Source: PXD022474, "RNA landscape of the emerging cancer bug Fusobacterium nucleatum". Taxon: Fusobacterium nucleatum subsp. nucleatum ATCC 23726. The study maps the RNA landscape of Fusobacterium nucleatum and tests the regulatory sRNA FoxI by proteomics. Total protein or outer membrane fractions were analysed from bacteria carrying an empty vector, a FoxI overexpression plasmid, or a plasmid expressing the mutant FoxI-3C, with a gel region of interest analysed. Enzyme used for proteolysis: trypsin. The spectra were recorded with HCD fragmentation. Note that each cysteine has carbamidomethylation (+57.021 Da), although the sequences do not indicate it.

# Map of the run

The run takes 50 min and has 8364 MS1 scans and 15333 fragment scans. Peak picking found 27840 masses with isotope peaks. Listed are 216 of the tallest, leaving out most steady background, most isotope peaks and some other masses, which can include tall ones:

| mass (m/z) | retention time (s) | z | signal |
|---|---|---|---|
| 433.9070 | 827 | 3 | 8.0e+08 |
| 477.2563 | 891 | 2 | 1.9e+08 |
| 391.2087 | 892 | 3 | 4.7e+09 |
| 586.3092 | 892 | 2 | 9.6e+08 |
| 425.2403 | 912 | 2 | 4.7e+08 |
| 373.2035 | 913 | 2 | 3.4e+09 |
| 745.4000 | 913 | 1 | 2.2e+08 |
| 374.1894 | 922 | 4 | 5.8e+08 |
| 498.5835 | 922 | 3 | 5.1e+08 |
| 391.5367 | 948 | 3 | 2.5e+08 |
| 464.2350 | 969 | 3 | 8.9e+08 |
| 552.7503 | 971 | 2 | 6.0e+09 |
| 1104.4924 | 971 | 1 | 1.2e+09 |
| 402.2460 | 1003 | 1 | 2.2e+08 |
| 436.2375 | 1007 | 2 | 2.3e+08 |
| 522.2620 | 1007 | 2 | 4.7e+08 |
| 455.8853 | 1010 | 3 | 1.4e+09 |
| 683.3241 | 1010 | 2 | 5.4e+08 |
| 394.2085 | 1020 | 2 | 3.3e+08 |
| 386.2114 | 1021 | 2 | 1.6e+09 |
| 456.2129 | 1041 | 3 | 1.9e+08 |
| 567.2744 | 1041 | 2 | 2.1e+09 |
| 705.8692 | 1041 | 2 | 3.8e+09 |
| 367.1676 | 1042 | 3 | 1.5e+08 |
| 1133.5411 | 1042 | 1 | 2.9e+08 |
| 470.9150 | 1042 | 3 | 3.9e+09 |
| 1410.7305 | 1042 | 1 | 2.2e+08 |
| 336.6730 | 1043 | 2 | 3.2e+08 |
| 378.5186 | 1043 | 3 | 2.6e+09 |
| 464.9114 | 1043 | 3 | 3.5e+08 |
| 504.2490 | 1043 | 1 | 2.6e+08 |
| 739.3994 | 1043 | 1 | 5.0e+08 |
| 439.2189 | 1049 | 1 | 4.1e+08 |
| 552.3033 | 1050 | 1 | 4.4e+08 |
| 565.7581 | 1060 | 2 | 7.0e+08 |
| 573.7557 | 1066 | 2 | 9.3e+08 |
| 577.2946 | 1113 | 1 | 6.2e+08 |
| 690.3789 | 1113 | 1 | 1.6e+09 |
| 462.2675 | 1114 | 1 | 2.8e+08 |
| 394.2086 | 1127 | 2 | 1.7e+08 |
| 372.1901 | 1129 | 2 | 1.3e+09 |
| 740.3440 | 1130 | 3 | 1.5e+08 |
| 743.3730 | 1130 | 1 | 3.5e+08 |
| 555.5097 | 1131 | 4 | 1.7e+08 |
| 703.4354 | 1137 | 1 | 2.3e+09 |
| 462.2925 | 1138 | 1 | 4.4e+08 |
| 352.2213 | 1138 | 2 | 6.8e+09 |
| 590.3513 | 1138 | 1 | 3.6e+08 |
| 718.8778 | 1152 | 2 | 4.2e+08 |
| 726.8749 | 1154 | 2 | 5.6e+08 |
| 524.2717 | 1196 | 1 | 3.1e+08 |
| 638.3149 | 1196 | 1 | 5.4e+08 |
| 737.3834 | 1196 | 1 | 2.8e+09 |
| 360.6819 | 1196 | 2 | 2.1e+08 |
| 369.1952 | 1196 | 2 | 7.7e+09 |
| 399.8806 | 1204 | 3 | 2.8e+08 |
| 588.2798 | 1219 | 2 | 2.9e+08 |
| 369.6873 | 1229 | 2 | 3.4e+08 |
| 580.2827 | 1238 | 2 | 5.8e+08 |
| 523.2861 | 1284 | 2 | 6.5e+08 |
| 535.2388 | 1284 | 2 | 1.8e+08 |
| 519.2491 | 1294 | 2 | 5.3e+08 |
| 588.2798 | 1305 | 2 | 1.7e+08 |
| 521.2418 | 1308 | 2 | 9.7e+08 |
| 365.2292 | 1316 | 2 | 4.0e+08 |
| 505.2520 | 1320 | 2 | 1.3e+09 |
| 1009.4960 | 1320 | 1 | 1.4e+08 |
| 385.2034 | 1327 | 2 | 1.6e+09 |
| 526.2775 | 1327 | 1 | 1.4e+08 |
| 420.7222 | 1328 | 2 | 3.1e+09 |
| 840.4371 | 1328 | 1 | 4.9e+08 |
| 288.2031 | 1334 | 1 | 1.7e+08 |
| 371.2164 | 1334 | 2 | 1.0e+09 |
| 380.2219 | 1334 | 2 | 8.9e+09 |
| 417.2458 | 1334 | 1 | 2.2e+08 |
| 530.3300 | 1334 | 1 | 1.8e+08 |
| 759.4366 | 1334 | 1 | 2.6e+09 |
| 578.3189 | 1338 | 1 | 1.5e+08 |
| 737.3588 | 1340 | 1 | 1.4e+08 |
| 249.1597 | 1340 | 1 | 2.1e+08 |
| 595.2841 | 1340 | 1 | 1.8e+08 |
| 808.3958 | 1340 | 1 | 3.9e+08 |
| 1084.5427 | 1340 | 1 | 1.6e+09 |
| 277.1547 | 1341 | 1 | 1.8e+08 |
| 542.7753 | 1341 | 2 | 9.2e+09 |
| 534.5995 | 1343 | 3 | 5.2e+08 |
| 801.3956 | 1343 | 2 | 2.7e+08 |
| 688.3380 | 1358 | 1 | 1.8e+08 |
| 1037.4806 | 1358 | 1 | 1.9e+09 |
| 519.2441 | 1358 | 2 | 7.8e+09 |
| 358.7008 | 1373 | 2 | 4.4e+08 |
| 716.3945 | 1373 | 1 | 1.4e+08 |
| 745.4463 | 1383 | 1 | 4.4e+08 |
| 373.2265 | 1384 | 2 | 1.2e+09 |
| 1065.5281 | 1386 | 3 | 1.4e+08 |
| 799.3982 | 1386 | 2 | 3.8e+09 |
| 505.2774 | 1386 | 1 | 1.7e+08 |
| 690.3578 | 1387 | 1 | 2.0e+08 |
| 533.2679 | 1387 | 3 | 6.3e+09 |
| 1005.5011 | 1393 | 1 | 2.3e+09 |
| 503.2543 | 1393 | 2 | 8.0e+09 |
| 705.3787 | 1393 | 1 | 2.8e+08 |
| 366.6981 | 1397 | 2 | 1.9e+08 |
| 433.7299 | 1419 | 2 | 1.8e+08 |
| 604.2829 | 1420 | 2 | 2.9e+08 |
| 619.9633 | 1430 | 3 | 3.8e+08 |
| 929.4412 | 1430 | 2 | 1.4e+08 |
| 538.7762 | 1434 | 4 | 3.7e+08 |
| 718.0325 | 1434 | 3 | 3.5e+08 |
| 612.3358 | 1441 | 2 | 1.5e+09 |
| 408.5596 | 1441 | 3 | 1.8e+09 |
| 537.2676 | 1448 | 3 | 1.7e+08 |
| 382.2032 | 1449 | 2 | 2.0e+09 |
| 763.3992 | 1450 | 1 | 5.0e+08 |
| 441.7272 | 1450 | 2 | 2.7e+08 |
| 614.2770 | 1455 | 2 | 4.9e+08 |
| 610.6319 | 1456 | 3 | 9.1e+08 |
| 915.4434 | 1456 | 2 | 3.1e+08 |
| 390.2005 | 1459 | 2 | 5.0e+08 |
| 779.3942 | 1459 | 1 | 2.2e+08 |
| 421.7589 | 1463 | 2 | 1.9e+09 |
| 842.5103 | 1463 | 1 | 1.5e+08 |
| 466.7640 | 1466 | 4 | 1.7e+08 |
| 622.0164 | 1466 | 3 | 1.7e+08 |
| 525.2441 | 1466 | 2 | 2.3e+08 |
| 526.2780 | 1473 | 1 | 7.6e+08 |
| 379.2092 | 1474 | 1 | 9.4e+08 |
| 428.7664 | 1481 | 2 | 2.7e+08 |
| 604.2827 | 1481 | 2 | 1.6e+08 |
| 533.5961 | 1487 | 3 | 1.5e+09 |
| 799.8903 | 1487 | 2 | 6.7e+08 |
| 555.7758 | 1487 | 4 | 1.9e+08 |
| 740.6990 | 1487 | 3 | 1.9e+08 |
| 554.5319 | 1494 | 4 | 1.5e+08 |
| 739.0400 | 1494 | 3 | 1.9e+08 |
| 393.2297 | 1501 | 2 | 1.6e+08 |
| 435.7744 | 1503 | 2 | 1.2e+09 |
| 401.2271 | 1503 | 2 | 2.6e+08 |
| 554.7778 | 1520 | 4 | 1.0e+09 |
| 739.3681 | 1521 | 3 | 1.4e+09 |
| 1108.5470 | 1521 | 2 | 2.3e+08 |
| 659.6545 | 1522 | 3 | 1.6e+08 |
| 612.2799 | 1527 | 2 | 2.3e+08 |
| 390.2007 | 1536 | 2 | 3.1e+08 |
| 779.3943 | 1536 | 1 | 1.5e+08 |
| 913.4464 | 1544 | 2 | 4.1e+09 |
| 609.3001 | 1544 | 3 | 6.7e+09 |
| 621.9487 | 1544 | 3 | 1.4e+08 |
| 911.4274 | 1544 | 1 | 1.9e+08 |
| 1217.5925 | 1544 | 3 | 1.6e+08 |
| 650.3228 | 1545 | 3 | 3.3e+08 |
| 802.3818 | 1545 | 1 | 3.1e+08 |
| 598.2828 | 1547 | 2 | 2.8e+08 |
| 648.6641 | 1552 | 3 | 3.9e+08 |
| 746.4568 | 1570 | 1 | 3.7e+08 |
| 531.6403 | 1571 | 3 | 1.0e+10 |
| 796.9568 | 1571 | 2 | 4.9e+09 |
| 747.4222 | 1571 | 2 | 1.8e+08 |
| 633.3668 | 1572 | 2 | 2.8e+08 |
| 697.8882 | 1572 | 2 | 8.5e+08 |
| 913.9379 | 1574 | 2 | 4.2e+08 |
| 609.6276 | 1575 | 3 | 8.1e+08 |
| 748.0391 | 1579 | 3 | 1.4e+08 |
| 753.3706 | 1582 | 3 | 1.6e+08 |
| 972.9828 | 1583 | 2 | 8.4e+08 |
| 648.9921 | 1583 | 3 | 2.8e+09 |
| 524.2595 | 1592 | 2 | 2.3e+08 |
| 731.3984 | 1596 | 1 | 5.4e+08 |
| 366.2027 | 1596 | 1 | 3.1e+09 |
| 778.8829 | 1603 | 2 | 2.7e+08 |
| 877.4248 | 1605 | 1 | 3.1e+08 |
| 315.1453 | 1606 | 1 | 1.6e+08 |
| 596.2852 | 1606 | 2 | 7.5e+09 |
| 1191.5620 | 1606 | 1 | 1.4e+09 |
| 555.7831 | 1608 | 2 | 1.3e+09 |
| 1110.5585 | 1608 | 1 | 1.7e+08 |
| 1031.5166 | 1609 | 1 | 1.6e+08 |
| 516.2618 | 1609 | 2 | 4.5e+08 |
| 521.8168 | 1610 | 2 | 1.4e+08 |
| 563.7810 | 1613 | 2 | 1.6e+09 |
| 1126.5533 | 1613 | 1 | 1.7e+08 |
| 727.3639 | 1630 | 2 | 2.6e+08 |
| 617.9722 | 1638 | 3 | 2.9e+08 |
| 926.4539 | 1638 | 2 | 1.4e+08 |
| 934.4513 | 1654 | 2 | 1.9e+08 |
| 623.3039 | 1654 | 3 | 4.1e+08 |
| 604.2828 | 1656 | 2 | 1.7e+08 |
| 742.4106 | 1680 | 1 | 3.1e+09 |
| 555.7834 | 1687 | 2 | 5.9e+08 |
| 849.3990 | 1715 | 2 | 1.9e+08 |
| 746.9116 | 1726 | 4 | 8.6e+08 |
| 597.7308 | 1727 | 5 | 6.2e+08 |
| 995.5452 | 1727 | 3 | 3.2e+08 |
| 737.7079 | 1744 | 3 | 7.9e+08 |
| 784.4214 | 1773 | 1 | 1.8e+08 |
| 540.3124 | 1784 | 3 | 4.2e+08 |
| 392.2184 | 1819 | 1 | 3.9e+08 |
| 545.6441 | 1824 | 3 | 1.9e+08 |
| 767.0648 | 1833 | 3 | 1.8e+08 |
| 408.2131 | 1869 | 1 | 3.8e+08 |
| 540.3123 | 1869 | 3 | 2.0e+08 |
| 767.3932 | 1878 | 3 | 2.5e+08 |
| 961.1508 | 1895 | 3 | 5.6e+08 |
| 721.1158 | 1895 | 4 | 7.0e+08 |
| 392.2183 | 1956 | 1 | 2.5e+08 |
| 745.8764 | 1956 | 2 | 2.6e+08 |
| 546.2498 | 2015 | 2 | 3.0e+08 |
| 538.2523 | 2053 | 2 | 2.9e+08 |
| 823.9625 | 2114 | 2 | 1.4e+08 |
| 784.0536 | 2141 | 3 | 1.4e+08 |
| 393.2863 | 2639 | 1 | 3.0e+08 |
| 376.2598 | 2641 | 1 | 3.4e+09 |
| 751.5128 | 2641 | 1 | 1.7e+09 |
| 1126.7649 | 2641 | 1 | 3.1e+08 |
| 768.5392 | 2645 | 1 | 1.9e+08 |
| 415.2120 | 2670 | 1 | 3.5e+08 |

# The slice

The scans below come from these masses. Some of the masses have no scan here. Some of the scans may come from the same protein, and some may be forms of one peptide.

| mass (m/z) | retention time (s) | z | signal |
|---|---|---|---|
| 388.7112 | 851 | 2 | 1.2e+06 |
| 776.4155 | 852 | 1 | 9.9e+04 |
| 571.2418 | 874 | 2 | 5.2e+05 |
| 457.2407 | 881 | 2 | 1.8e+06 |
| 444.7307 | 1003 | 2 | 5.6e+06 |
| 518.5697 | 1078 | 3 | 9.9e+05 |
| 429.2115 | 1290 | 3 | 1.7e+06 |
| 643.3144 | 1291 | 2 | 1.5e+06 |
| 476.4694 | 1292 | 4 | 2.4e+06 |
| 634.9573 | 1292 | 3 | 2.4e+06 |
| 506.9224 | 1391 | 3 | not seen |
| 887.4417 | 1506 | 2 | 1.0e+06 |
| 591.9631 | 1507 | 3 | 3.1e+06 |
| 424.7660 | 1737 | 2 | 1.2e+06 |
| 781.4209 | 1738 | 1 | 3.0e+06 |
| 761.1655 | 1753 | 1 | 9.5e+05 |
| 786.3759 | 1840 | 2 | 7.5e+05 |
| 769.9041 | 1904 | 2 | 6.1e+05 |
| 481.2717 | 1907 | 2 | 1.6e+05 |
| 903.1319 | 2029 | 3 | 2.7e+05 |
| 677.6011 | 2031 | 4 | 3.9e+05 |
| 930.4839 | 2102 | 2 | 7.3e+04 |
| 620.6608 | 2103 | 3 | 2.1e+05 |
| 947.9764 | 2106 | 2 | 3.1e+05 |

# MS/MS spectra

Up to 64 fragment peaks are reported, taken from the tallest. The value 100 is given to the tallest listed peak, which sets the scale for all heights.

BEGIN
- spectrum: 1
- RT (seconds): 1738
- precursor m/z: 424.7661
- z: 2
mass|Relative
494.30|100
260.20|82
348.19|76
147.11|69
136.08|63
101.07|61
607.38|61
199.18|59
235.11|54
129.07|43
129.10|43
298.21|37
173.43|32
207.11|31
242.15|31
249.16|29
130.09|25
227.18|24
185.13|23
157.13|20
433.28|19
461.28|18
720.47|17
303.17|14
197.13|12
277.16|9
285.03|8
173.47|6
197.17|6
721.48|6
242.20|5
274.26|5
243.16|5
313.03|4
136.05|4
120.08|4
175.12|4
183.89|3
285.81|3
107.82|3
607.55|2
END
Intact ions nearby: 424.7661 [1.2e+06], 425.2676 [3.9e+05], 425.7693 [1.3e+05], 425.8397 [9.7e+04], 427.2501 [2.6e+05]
Proposed sequence: GALIAYIK
Reliability: confident, 99%
Fragment annotation: 494.30 (y4), 260.20 (y2), 348.19 (internal IAY), 147.11 (y1), 136.08 (immonium Y), 101.07 (a2), 607.38 (y5), 199.18 (internal LI-CO), 235.11 (internal AY), 129.07 (b2), 129.10 (y1-H2O), 298.21 (internal ALI), 207.11 (internal AY-CO), 242.15 (b3), 249.16 (internal YI-CO), 130.09 (y1-NH3), 227.18 (internal LI), 185.13 (internal AL), 157.13 (internal AL-CO), 461.28 (internal LIAY), 720.47 (y6), 277.16 (internal YI)

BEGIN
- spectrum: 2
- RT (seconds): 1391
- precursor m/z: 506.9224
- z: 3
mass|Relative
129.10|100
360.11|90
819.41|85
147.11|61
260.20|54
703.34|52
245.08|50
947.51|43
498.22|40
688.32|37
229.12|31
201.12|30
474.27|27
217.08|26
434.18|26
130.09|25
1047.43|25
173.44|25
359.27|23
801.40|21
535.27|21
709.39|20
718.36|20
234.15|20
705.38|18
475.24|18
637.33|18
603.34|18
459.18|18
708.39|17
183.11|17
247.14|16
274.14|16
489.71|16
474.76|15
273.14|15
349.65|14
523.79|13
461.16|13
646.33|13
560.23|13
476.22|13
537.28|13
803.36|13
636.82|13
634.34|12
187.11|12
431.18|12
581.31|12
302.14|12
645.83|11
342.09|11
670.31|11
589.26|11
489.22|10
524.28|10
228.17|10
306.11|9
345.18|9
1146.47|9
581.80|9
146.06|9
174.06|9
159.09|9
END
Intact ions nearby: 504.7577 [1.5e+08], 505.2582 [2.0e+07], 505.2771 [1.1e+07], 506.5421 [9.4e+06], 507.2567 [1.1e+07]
Proposed sequence: IDEDVKTDEDVLK
Reliability: confident, 99%
Fragment annotation: 129.10 (y1-H2O), 360.11 (internal DED), 819.41 (y7), 147.11 (y1), 260.20 (y2), 703.34 (y12^2), 947.51 (y8), 229.12 (b2), 201.12 (a2), 130.09 (y1-NH3), 359.27 (y3), 801.40 (b7), 718.36 (y6), 603.34 (y5), 459.18 (internal DEDV), 523.79 (y9^2), 646.33 (y11^2 13C), 636.82 (y11-H2O^2), 581.31 (y10^2), 645.83 (y11^2), 342.09 (internal DED-H2O), 345.18 (internal KTD)

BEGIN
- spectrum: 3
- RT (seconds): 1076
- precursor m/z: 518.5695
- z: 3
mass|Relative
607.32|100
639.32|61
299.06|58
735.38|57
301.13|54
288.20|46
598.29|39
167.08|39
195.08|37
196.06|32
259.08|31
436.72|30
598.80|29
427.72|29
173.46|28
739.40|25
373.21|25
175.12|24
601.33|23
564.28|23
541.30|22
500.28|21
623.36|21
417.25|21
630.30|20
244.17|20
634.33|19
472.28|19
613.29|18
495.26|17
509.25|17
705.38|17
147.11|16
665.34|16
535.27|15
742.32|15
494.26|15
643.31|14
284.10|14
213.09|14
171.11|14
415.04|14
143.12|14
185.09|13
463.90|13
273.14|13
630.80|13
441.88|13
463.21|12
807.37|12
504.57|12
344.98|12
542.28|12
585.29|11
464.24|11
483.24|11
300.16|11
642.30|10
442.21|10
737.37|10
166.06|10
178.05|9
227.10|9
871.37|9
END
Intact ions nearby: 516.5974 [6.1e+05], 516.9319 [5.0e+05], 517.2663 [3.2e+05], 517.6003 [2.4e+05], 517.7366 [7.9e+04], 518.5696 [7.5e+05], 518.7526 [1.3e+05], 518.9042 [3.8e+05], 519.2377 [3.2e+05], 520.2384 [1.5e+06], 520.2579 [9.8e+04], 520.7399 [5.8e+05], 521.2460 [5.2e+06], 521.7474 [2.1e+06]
Proposed sequence: EM[Oxidation]PRTEETM[Oxidation]EIR
Reliability: confident, 99%
Fragment annotation: 607.32 (y10-CH4SO^2), 639.32 (y10^2), 288.20 (y2), 259.08 (b2-H2O), 175.12 (y1), 601.33 (y5-CH4SO), 564.28 (y4), 417.25 (y3), 630.30 (y10-H2O^2), 665.34 (y5), 742.32 (b6-H2O), 213.09 (b2-CH4SO), 630.80 (y10-NH3^2), 871.37 (b7-H2O)

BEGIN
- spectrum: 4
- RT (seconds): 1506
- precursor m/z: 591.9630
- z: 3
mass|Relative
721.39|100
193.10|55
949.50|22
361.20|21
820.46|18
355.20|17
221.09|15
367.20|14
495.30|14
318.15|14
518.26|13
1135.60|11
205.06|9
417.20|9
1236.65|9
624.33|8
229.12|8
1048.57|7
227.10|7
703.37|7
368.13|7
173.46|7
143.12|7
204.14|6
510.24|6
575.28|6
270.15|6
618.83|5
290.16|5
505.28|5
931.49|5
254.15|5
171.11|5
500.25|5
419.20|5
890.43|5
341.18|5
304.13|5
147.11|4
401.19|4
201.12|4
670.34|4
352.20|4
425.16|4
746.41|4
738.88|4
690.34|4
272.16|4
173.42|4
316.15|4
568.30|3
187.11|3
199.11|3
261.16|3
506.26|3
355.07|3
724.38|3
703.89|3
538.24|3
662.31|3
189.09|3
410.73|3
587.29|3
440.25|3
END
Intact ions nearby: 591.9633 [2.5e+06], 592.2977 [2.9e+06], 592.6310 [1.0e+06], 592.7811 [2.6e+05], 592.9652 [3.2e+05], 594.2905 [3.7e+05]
Proposed sequence: GYM[Oxidation]GITSVEVPEKYGK
Reliability: confident, 99%
Fragment annotation: 721.39 (y6), 193.10 (a2), 949.50 (y8), 361.20 (y6^2), 820.46 (y7), 355.20 (internal PEK), 221.09 (b2), 367.20 (y3), 495.30 (y4), 318.15 (internal M[Oxidation]GI), 518.26 (internal PEKY), 1135.60 (y10), 205.06 (internal M[Oxidation]G), 1236.65 (y11), 624.33 (y5), 229.12 (internal VE), 1048.57 (y9), 227.10 (internal PE), 703.37 (y6-H2O), 368.13 (b3), 143.12 (internal GI-CO), 204.14 (y2), 510.24 (a5), 575.28 (b6-CH4SO), 618.83 (y11^2), 931.49 (y8-H2O), 254.15 (internal GIT-H2O), 171.11 (internal GI), 419.20 (internal M[Oxidation]GIT), 890.43 (b9-CH4SO), 304.13 (b3-CH4SO), 147.11 (y1), 201.12 (internal VE-CO), 352.20 (y6-H2O^2), 425.16 (b4), 272.16 (internal GIT), 316.15 (internal SVE), 568.30 (y10^2), 187.11 (y2-NH3), 199.11 (internal PE-CO), 703.89 (y13^2), 538.24 (b5), 662.31 (b7-CH4SO), 189.09 (internal TS), 410.73 (y7^2)

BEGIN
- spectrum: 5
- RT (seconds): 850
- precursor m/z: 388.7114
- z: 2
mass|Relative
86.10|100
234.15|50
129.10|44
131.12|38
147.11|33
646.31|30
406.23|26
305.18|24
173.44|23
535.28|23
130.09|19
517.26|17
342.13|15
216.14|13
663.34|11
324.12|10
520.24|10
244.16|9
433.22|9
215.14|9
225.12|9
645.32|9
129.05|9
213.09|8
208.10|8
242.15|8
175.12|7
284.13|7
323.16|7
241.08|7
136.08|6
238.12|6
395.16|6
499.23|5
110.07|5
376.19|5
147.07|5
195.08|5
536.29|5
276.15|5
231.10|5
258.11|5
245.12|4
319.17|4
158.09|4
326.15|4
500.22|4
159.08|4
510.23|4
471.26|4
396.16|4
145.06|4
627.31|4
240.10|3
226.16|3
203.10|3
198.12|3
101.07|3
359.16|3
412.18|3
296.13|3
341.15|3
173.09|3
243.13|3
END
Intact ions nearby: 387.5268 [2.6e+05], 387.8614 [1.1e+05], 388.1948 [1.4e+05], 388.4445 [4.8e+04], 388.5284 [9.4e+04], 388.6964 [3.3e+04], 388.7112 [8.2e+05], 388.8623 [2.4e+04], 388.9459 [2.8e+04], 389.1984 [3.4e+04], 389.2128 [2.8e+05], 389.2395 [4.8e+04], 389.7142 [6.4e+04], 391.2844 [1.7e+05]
Proposed sequence: LQETASK
Reliability: confident, 99%
Fragment annotation: 86.10 (immonium L/I), 234.15 (y2), 129.10 (y1-H2O), 147.11 (y1), 646.31 (y6-NH3), 406.23 (y4), 305.18 (y3), 535.28 (y5), 130.09 (y1-NH3), 517.26 (y5-H2O), 216.14 (y2-H2O), 663.34 (y6), 225.12 (b2-NH3), 645.32 (y6-H2O), 213.09 (internal ET-H2O), 242.15 (b2), 323.16 (y6-H2O^2), 231.10 (internal ET), 159.08 (internal AS), 203.10 (internal ET-CO), 101.07 (immonium Q), 173.09 (internal TA)

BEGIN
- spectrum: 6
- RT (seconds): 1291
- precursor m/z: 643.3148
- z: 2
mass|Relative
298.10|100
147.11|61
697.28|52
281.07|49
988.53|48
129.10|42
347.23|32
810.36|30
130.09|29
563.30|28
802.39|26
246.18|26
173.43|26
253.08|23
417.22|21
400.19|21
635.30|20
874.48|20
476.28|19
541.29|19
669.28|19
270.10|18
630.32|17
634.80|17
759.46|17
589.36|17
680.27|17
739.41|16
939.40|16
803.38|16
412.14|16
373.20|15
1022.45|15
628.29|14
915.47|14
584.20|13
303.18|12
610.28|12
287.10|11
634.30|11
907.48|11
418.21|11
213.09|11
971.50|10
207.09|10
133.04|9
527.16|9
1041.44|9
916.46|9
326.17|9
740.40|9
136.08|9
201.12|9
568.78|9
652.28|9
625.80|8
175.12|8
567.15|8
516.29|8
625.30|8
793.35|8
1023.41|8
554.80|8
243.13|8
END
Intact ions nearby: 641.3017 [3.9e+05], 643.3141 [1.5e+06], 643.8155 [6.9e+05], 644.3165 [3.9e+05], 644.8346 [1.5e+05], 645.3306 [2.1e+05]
Proposed sequence: CHNDGIIETVK
Reliability: confident, 99%
Fragment annotation: 298.10 (b2), 147.11 (y1), 697.28 (b6), 988.53 (y9), 129.10 (y1-H2O), 347.23 (y3), 810.36 (b7), 130.09 (y1-NH3), 563.30 (y10^2), 246.18 (y2), 400.19 (internal NDGI), 635.30 (prec-NH3^2 13C), 874.48 (y8), 476.28 (y4), 669.28 (a6), 270.10 (a2), 634.80 (prec-NH3^2), 759.46 (y7), 589.36 (y5), 939.40 (b8), 412.14 (b3), 1022.45 (b9-H2O), 584.20 (b5), 287.10 (internal NDG), 634.30 (prec-H2O^2), 971.50 (y9-NH3), 133.04 (a1), 527.16 (b4), 201.12 (internal TV), 793.35 (b7-NH3), 1023.41 (b9-NH3), 243.13 (internal IE)

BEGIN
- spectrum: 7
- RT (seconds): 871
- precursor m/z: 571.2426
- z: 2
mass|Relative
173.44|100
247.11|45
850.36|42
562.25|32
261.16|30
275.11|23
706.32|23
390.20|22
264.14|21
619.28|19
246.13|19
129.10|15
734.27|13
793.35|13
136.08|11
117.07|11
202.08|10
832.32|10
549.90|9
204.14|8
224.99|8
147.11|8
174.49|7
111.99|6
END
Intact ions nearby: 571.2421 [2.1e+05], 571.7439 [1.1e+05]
Proposed sequence: QYGSSNDEGGK
Reliability: confident, 99%
Fragment annotation: 850.36 (y9), 562.25 (prec-H2O^2), 261.16 (y3), 275.11 (b2-NH3), 390.20 (y4), 264.14 (a2), 619.28 (y6), 129.10 (y1-H2O), 793.35 (y8), 136.08 (immonium Y), 204.14 (y2), 147.11 (y1)

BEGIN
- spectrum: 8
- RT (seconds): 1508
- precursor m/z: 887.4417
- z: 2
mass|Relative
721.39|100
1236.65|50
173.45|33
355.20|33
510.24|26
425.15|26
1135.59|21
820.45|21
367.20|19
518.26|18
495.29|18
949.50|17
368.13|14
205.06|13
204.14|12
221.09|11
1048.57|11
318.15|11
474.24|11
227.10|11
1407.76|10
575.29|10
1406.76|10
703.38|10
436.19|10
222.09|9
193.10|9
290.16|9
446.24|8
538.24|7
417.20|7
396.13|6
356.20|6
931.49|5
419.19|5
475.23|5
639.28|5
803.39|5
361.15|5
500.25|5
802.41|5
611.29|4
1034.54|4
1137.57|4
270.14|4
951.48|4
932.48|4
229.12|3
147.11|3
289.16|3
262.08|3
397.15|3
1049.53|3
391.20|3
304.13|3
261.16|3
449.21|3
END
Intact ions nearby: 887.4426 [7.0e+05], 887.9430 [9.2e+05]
Same neutral mass as scan 4, in a different charge state and at about the same time. Shared peaks include scan 4's y3, y4, y6, y7, y8, y9, y10 and y11.
Proposed sequence: GYM[Oxidation]GITSVEVPEKYGK
Reliability: confident, 99%
Fragment annotation: 721.39 (y6), 1236.65 (y11), 355.20 (internal PEK), 510.24 (a5), 425.15 (b4), 1135.59 (y10), 820.45 (y7), 367.20 (y3), 518.26 (internal PEKY), 495.29 (y4), 949.50 (y8), 368.13 (b3), 205.06 (internal M[Oxidation]G), 204.14 (y2), 221.09 (b2), 1048.57 (y9), 318.15 (internal M[Oxidation]GI), 474.24 (b5-CH4SO), 227.10 (internal PE), 1407.76 (y13 13C), 1406.76 (y13), 703.38 (y6-H2O), 193.10 (a2), 538.24 (b5), 417.20 (internal TSVE), 931.49 (y8-H2O), 639.28 (b6), 361.15 (b4-CH4SO), 611.29 (a6), 932.48 (y8-NH3), 229.12 (internal VE), 147.11 (y1), 304.13 (b3-CH4SO)

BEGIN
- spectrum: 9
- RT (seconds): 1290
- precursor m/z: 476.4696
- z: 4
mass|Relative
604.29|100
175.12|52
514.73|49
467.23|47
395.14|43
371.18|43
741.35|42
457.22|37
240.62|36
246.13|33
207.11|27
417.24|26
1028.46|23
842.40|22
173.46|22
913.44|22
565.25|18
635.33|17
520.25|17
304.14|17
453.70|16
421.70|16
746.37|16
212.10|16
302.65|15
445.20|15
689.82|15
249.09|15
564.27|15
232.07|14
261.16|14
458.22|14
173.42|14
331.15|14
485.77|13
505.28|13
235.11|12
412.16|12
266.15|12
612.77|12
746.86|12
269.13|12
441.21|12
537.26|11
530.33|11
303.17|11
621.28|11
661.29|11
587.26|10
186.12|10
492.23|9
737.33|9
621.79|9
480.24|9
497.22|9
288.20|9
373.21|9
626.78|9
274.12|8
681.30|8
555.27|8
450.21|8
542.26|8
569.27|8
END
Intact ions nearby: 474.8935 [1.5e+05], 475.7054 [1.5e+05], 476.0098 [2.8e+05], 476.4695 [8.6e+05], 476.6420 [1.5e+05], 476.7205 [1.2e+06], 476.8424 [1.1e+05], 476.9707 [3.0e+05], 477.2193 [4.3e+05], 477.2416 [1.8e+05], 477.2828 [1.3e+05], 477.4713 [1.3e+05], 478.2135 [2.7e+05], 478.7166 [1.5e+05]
Proposed sequence: YACIGPNVDATHHYER
Reliability: confident, 99%
Fragment annotation: 604.29 (y4), 175.12 (y1), 514.73 (y8^2), 467.23 (y3), 395.14 (b3), 371.18 (y5^2), 741.35 (y5), 457.22 (y7^2), 246.13 (internal CI-CO), 207.11 (a2), 1028.46 (y8), 842.40 (y6), 913.44 (y7), 565.25 (b5), 421.70 (y6^2), 212.10 (internal PN), 302.65 (y4^2), 689.82 (y12-NH3^2), 564.27 (y9^2), 232.07 (internal AC), 331.15 (internal CIG), 235.11 (b2), 612.77 (y10-NH3^2), 269.13 (internal GPN), 587.26 (y4-NH3), 274.12 (internal CI)

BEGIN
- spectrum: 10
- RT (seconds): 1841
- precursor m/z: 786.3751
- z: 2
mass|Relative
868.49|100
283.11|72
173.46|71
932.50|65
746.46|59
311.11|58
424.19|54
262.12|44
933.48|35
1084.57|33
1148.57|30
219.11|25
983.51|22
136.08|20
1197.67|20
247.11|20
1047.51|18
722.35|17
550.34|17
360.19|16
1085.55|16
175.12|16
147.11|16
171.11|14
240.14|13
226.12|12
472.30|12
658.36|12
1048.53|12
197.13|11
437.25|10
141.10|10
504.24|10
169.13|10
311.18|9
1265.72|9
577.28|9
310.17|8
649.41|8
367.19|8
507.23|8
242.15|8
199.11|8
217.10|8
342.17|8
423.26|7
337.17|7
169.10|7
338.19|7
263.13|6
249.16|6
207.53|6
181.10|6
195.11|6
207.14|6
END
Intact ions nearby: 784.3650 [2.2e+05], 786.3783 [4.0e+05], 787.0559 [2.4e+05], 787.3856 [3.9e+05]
Proposed sequence: M[Oxidation]YLTDPIADM[Oxidation]LTR
Reliability: confident, 99%
Fragment annotation: 868.49 (y8-CH4SO), 283.11 (a2), 932.50 (y8), 311.11 (b2), 424.19 (b3), 1084.57 (y10-CH4SO), 1148.57 (y10), 136.08 (immonium Y), 247.11 (b2-CH4SO), 1047.51 (y9), 722.35 (y6), 360.19 (b3-CH4SO), 175.12 (y1), 507.23 (b4-H2O)

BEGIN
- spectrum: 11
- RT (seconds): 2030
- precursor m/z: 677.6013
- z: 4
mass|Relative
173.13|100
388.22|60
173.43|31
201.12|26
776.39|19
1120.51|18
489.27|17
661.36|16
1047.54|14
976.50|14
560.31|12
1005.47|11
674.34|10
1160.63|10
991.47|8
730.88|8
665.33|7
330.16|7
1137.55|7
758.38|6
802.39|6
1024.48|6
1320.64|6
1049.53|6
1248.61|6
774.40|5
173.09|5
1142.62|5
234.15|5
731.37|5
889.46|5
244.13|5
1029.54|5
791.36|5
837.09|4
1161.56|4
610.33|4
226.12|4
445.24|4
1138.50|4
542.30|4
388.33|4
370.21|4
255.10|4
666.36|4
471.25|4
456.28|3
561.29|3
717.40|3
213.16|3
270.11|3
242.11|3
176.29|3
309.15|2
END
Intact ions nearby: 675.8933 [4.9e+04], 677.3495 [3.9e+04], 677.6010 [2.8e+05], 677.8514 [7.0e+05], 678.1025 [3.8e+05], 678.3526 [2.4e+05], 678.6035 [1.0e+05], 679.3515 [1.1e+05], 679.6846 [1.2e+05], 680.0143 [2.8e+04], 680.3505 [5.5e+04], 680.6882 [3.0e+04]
Proposed sequence: SIEAGDRDFTLDKVLASLDTATPGSK
Reliability: confident, 99%
Fragment annotation: 173.13 (a2), 388.22 (y4), 201.12 (b2), 776.39 (y8), 489.27 (y5), 661.36 (y7), 1047.54 (y11), 976.50 (y10), 560.31 (y6), 1160.63 (y12), 991.47 (b9), 330.16 (b3), 758.38 (y8-H2O), 1320.64 (b12), 774.40 (b14^2), 173.09 (internal TA), 1142.62 (y12-H2O), 234.15 (y2), 889.46 (y9), 244.13 (internal DK), 1029.54 (y11-H2O), 445.24 (y9^2), 542.30 (y6-H2O), 370.21 (y4-H2O), 471.25 (y5-H2O)

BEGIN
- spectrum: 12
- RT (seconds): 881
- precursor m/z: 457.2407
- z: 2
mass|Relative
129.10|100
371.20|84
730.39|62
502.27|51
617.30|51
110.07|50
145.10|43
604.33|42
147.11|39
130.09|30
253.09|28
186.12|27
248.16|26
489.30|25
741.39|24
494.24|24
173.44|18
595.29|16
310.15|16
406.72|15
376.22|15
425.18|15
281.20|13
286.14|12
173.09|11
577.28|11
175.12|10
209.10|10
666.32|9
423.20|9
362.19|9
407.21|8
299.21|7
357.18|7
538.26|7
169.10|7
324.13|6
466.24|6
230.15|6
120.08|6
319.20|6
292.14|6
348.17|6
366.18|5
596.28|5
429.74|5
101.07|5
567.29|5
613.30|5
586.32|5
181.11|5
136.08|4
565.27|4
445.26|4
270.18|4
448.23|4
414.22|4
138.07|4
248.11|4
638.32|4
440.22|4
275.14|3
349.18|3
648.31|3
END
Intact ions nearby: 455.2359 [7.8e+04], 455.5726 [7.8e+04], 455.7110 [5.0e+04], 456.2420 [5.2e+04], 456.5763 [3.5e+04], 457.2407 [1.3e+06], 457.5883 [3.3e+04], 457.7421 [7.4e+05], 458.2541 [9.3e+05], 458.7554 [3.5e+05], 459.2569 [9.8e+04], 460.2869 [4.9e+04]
Proposed sequence: TAHDLGATK
Reliability: confident, 99%
Fragment annotation: 129.10 (y1-H2O), 371.20 (y7^2), 110.07 (immonium H), 145.10 (a2), 604.33 (y6), 147.11 (y1), 130.09 (y1-NH3), 253.09 (internal HD), 248.16 (y2), 489.30 (y5), 741.39 (y7), 595.29 (b6), 310.15 (b3), 406.72 (y8^2), 376.22 (y4), 425.18 (b4), 173.09 (b2), 577.28 (b6-H2O), 209.10 (internal AH), 666.32 (b7), 423.20 (internal HDLG), 362.19 (y7-H2O^2), 357.18 (internal DLGA), 538.26 (b5), 324.13 (internal AHD), 230.15 (y2-H2O), 319.20 (y3), 292.14 (b3-H2O), 366.18 (internal HDL), 567.29 (a6), 586.32 (y6-H2O), 181.11 (internal AH-CO), 448.23 (prec-H2O^2), 638.32 (a7), 648.31 (b7-H2O)

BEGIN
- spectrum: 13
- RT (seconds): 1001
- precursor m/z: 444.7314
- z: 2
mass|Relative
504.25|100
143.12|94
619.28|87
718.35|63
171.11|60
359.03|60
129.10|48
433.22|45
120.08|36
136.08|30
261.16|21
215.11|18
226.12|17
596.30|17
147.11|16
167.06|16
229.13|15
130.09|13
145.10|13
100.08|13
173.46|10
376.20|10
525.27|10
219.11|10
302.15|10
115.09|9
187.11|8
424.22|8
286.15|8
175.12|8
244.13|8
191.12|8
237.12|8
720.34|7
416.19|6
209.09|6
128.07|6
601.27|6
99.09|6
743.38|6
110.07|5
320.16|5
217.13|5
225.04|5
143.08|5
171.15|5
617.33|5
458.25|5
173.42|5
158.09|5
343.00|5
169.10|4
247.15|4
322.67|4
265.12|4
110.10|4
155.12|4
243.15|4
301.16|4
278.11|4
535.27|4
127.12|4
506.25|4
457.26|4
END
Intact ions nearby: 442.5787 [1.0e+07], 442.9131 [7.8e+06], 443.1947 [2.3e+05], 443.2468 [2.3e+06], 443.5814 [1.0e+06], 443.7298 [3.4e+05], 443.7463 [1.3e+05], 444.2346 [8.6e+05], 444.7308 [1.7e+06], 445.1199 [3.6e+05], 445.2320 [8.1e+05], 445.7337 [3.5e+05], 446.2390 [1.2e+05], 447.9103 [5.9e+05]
Proposed sequence: AVVDAGGSGR
Reliability: confident, 99%
Fragment annotation: 504.25 (y6), 143.12 (a2), 619.28 (y7), 718.35 (y8), 171.11 (b2), 433.22 (y5), 215.11 (internal VD), 376.20 (y4), 302.15 (y3-NH3), 187.11 (internal VD-CO), 175.12 (y1), 416.19 (y5-NH3), 601.27 (y7-H2O), 158.09 (y1-NH3)

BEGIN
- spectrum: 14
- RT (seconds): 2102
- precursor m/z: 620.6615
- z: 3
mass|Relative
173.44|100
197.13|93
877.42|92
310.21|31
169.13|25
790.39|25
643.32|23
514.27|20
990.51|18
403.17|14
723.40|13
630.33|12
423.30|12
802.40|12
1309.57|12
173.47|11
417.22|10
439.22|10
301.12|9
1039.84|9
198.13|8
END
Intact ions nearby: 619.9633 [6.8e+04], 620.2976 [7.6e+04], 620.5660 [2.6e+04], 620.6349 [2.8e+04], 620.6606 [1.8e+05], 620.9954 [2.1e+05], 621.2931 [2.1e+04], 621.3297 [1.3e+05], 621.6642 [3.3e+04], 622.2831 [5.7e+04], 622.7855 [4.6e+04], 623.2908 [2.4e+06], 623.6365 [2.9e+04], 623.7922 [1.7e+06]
Proposed sequence: [Delta:H(2)C(2)]-LGILQGDFISFETHTR
Reliability: probable, 90%
Fragment annotation: 197.13 (b2), 877.42 (y7), 310.21 (b3), 169.13 (a2), 790.39 (y6), 643.32 (y5), 514.27 (y4), 990.51 (y8), 723.40 (b7), 423.30 (b4), 439.22 (y7^2), 198.13 (b2 13C)

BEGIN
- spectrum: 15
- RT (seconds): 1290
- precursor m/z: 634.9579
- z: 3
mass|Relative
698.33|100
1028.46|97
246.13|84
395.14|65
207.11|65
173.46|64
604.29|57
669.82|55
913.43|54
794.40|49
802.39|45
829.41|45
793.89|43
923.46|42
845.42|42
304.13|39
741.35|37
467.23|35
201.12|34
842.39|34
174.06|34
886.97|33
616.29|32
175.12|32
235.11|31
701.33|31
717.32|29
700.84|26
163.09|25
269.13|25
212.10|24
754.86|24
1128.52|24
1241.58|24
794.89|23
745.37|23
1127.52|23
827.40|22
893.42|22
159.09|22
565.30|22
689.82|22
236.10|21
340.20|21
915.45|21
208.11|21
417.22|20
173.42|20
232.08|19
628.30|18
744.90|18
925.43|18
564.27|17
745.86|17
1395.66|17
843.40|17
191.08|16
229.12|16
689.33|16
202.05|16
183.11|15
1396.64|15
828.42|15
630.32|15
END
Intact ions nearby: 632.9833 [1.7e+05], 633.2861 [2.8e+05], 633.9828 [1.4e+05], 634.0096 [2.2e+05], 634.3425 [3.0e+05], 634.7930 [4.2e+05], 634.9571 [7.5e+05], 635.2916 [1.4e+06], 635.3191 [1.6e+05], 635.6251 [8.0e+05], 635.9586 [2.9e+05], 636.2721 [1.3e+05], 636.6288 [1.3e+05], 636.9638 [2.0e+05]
Same neutral mass as scan 9, in a different charge state and at about the same time. Recurring here: scan 9's y1, y3, y4, y5, y6, y7, y8 and y9^2.
Proposed sequence: YACIGPNVDATHHYER
Reliability: confident, 99%
Fragment annotation: 698.33 (y12^2), 1028.46 (y8), 395.14 (b3), 207.11 (a2), 604.29 (y4), 669.82 (y11^2), 913.43 (y7), 741.35 (y5), 467.23 (y3), 842.39 (y6), 175.12 (y1), 235.11 (b2), 269.13 (internal GPN), 212.10 (internal PN), 754.86 (y13^2), 1128.52 (y9 13C), 1241.58 (y10), 1127.52 (y9), 232.08 (internal AC), 564.27 (y9^2), 745.86 (y13-H2O^2)

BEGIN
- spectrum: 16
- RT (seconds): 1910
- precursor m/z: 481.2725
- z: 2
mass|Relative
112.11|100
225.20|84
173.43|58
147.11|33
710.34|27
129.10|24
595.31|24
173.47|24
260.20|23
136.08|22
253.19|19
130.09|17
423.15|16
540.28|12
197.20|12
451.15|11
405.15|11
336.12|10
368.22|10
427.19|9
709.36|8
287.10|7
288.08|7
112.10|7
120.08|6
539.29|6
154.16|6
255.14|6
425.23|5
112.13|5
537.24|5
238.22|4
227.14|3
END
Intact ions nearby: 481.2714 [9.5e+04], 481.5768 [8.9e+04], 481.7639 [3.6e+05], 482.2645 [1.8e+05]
Proposed sequence: [Delta:H(2)C(2)]-ILDNGYIK
Reliability: probable, 90%
Fragment annotation: 112.11 (a1), 225.20 (a2), 147.11 (y1), 129.10 (y1-H2O), 260.20 (y2), 136.08 (immonium Y), 253.19 (b2), 130.09 (y1-NH3), 368.22 (b3), 287.10 (internal DNG), 539.29 (b5)

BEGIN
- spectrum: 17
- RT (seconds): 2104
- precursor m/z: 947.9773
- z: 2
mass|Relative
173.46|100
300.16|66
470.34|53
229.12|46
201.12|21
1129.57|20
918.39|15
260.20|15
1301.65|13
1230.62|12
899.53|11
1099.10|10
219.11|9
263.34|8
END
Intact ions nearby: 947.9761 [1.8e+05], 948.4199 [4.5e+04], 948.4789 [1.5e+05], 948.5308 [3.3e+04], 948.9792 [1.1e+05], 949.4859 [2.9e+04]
Proposed sequence: DIAFFATN[Deamidated]DAQTEPLLK
Reliability: likely, 80%
Other possibilities: DIAFFATN[Deamidated]DAQTEPLIK - unlikely, 10%
Fragment annotation for the first candidate: 300.16 (b3), 470.34 (y4), 229.12 (b2), 201.12 (a2), 1129.57 (y10), 260.20 (y2), 1301.65 (y12), 1230.62 (y11), 899.53 (y8), 219.11 (internal AF)

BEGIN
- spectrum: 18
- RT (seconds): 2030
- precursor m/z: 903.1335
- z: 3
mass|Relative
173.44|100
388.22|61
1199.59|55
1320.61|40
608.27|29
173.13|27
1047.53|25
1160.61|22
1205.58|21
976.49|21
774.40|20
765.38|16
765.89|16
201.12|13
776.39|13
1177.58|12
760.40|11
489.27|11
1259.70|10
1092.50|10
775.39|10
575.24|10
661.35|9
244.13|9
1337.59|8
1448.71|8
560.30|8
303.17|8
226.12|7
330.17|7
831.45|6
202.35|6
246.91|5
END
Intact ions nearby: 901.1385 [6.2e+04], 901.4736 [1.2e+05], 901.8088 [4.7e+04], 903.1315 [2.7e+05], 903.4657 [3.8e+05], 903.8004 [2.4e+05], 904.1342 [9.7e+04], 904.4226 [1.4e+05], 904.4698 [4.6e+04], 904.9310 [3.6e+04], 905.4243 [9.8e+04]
The same neutral mass as scan 11, at another charge and at about the same time. Recurring here: that scan's y4, y5, y6, y7, y8, y10, y11 and y12.
Proposed sequence: SIEAGDRDFTLDKVLASLDTATPGSK
Reliability: confident, 99%
Fragment annotation: 388.22 (y4), 1320.61 (b12), 173.13 (a2), 1047.53 (y11), 1160.61 (y12), 1205.58 (b11), 976.49 (y10), 774.40 (b14^2), 765.38 (b14-H2O^2), 201.12 (b2), 776.39 (y8), 1177.58 (a11), 489.27 (y5), 1259.70 (y13), 1092.50 (b10), 661.35 (y7), 244.13 (internal DK), 1448.71 (b13), 560.30 (y6), 330.17 (b3)

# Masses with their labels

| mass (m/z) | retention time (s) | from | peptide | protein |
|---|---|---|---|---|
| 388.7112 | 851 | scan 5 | LQETASK | yhfE |
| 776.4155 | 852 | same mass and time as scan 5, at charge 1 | LQETASK | yhfE |
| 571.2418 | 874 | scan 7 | QYGSSNDEGGK | Lipoprotein (Q8RHU4) |
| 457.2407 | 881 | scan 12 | TAHDLGATK | Lipoprotein (Q8RHU4) |
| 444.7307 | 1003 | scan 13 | AVVDAGGSGR | a variant or close relative of Lipoprotein (Q8RHU4) |
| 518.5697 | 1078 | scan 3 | EM[Oxidation]PRTEETM[Oxidation]EIR | yhfE |
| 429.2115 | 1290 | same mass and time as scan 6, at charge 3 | CHNDGIIETVK | yhfE |
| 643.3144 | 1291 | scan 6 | CHNDGIIETVK | yhfE |
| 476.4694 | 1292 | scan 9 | YACIGPNVDATHHYER | yhfE |
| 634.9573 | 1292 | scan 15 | YACIGPNVDATHHYER | yhfE |
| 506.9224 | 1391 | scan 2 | IDEDVKTDEDVLK | yhfE |
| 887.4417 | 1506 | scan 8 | GYM[Oxidation]GITSVEVPEKYGK | Lipoprotein (Q8RHU4) |
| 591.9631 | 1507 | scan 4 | GYM[Oxidation]GITSVEVPEKYGK | Lipoprotein (Q8RHU4) |
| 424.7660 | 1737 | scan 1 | GALIAYIK | yhfE |
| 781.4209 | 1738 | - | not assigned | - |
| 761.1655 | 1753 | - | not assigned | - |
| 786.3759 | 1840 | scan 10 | M[Oxidation]YLTDPIADM[Oxidation]LTR | rpsH |
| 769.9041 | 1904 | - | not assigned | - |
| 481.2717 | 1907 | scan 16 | [Delta:H(2)C(2)]-ILDNGYIK | yhfE |
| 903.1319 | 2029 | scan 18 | SIEAGDRDFTLDKVLASLDTATPGSK | Lipoprotein (Q8RHU4) |
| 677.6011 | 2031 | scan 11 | SIEAGDRDFTLDKVLASLDTATPGSK | Lipoprotein (Q8RHU4) |
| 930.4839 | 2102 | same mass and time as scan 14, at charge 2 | [Delta:H(2)C(2)]-LGILQGDFISFETHTR | yhfE |
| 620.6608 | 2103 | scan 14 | [Delta:H(2)C(2)]-LGILQGDFISFETHTR | yhfE |
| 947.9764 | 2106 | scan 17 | DIAFFATN[Deamidated]DAQTEPLLK (I or L uncertain) | Lipoprotein (Q8RHU4) |

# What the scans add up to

- Scans 1, 2, 3, 5, 6, 9, 14, 15 and 16: 8 peptides of M42 glutamyl aminopeptidase (yhfE, D5RA41). These scans cover residues 50-57, 135-183, 277-283 and 312-338 of its 344 residues.
- Scans 4, 7, 8, 11, 12, 13, 17 and 18: 6 peptides of Lipoprotein (FN1899, Q8RHU4) or of its close relatives.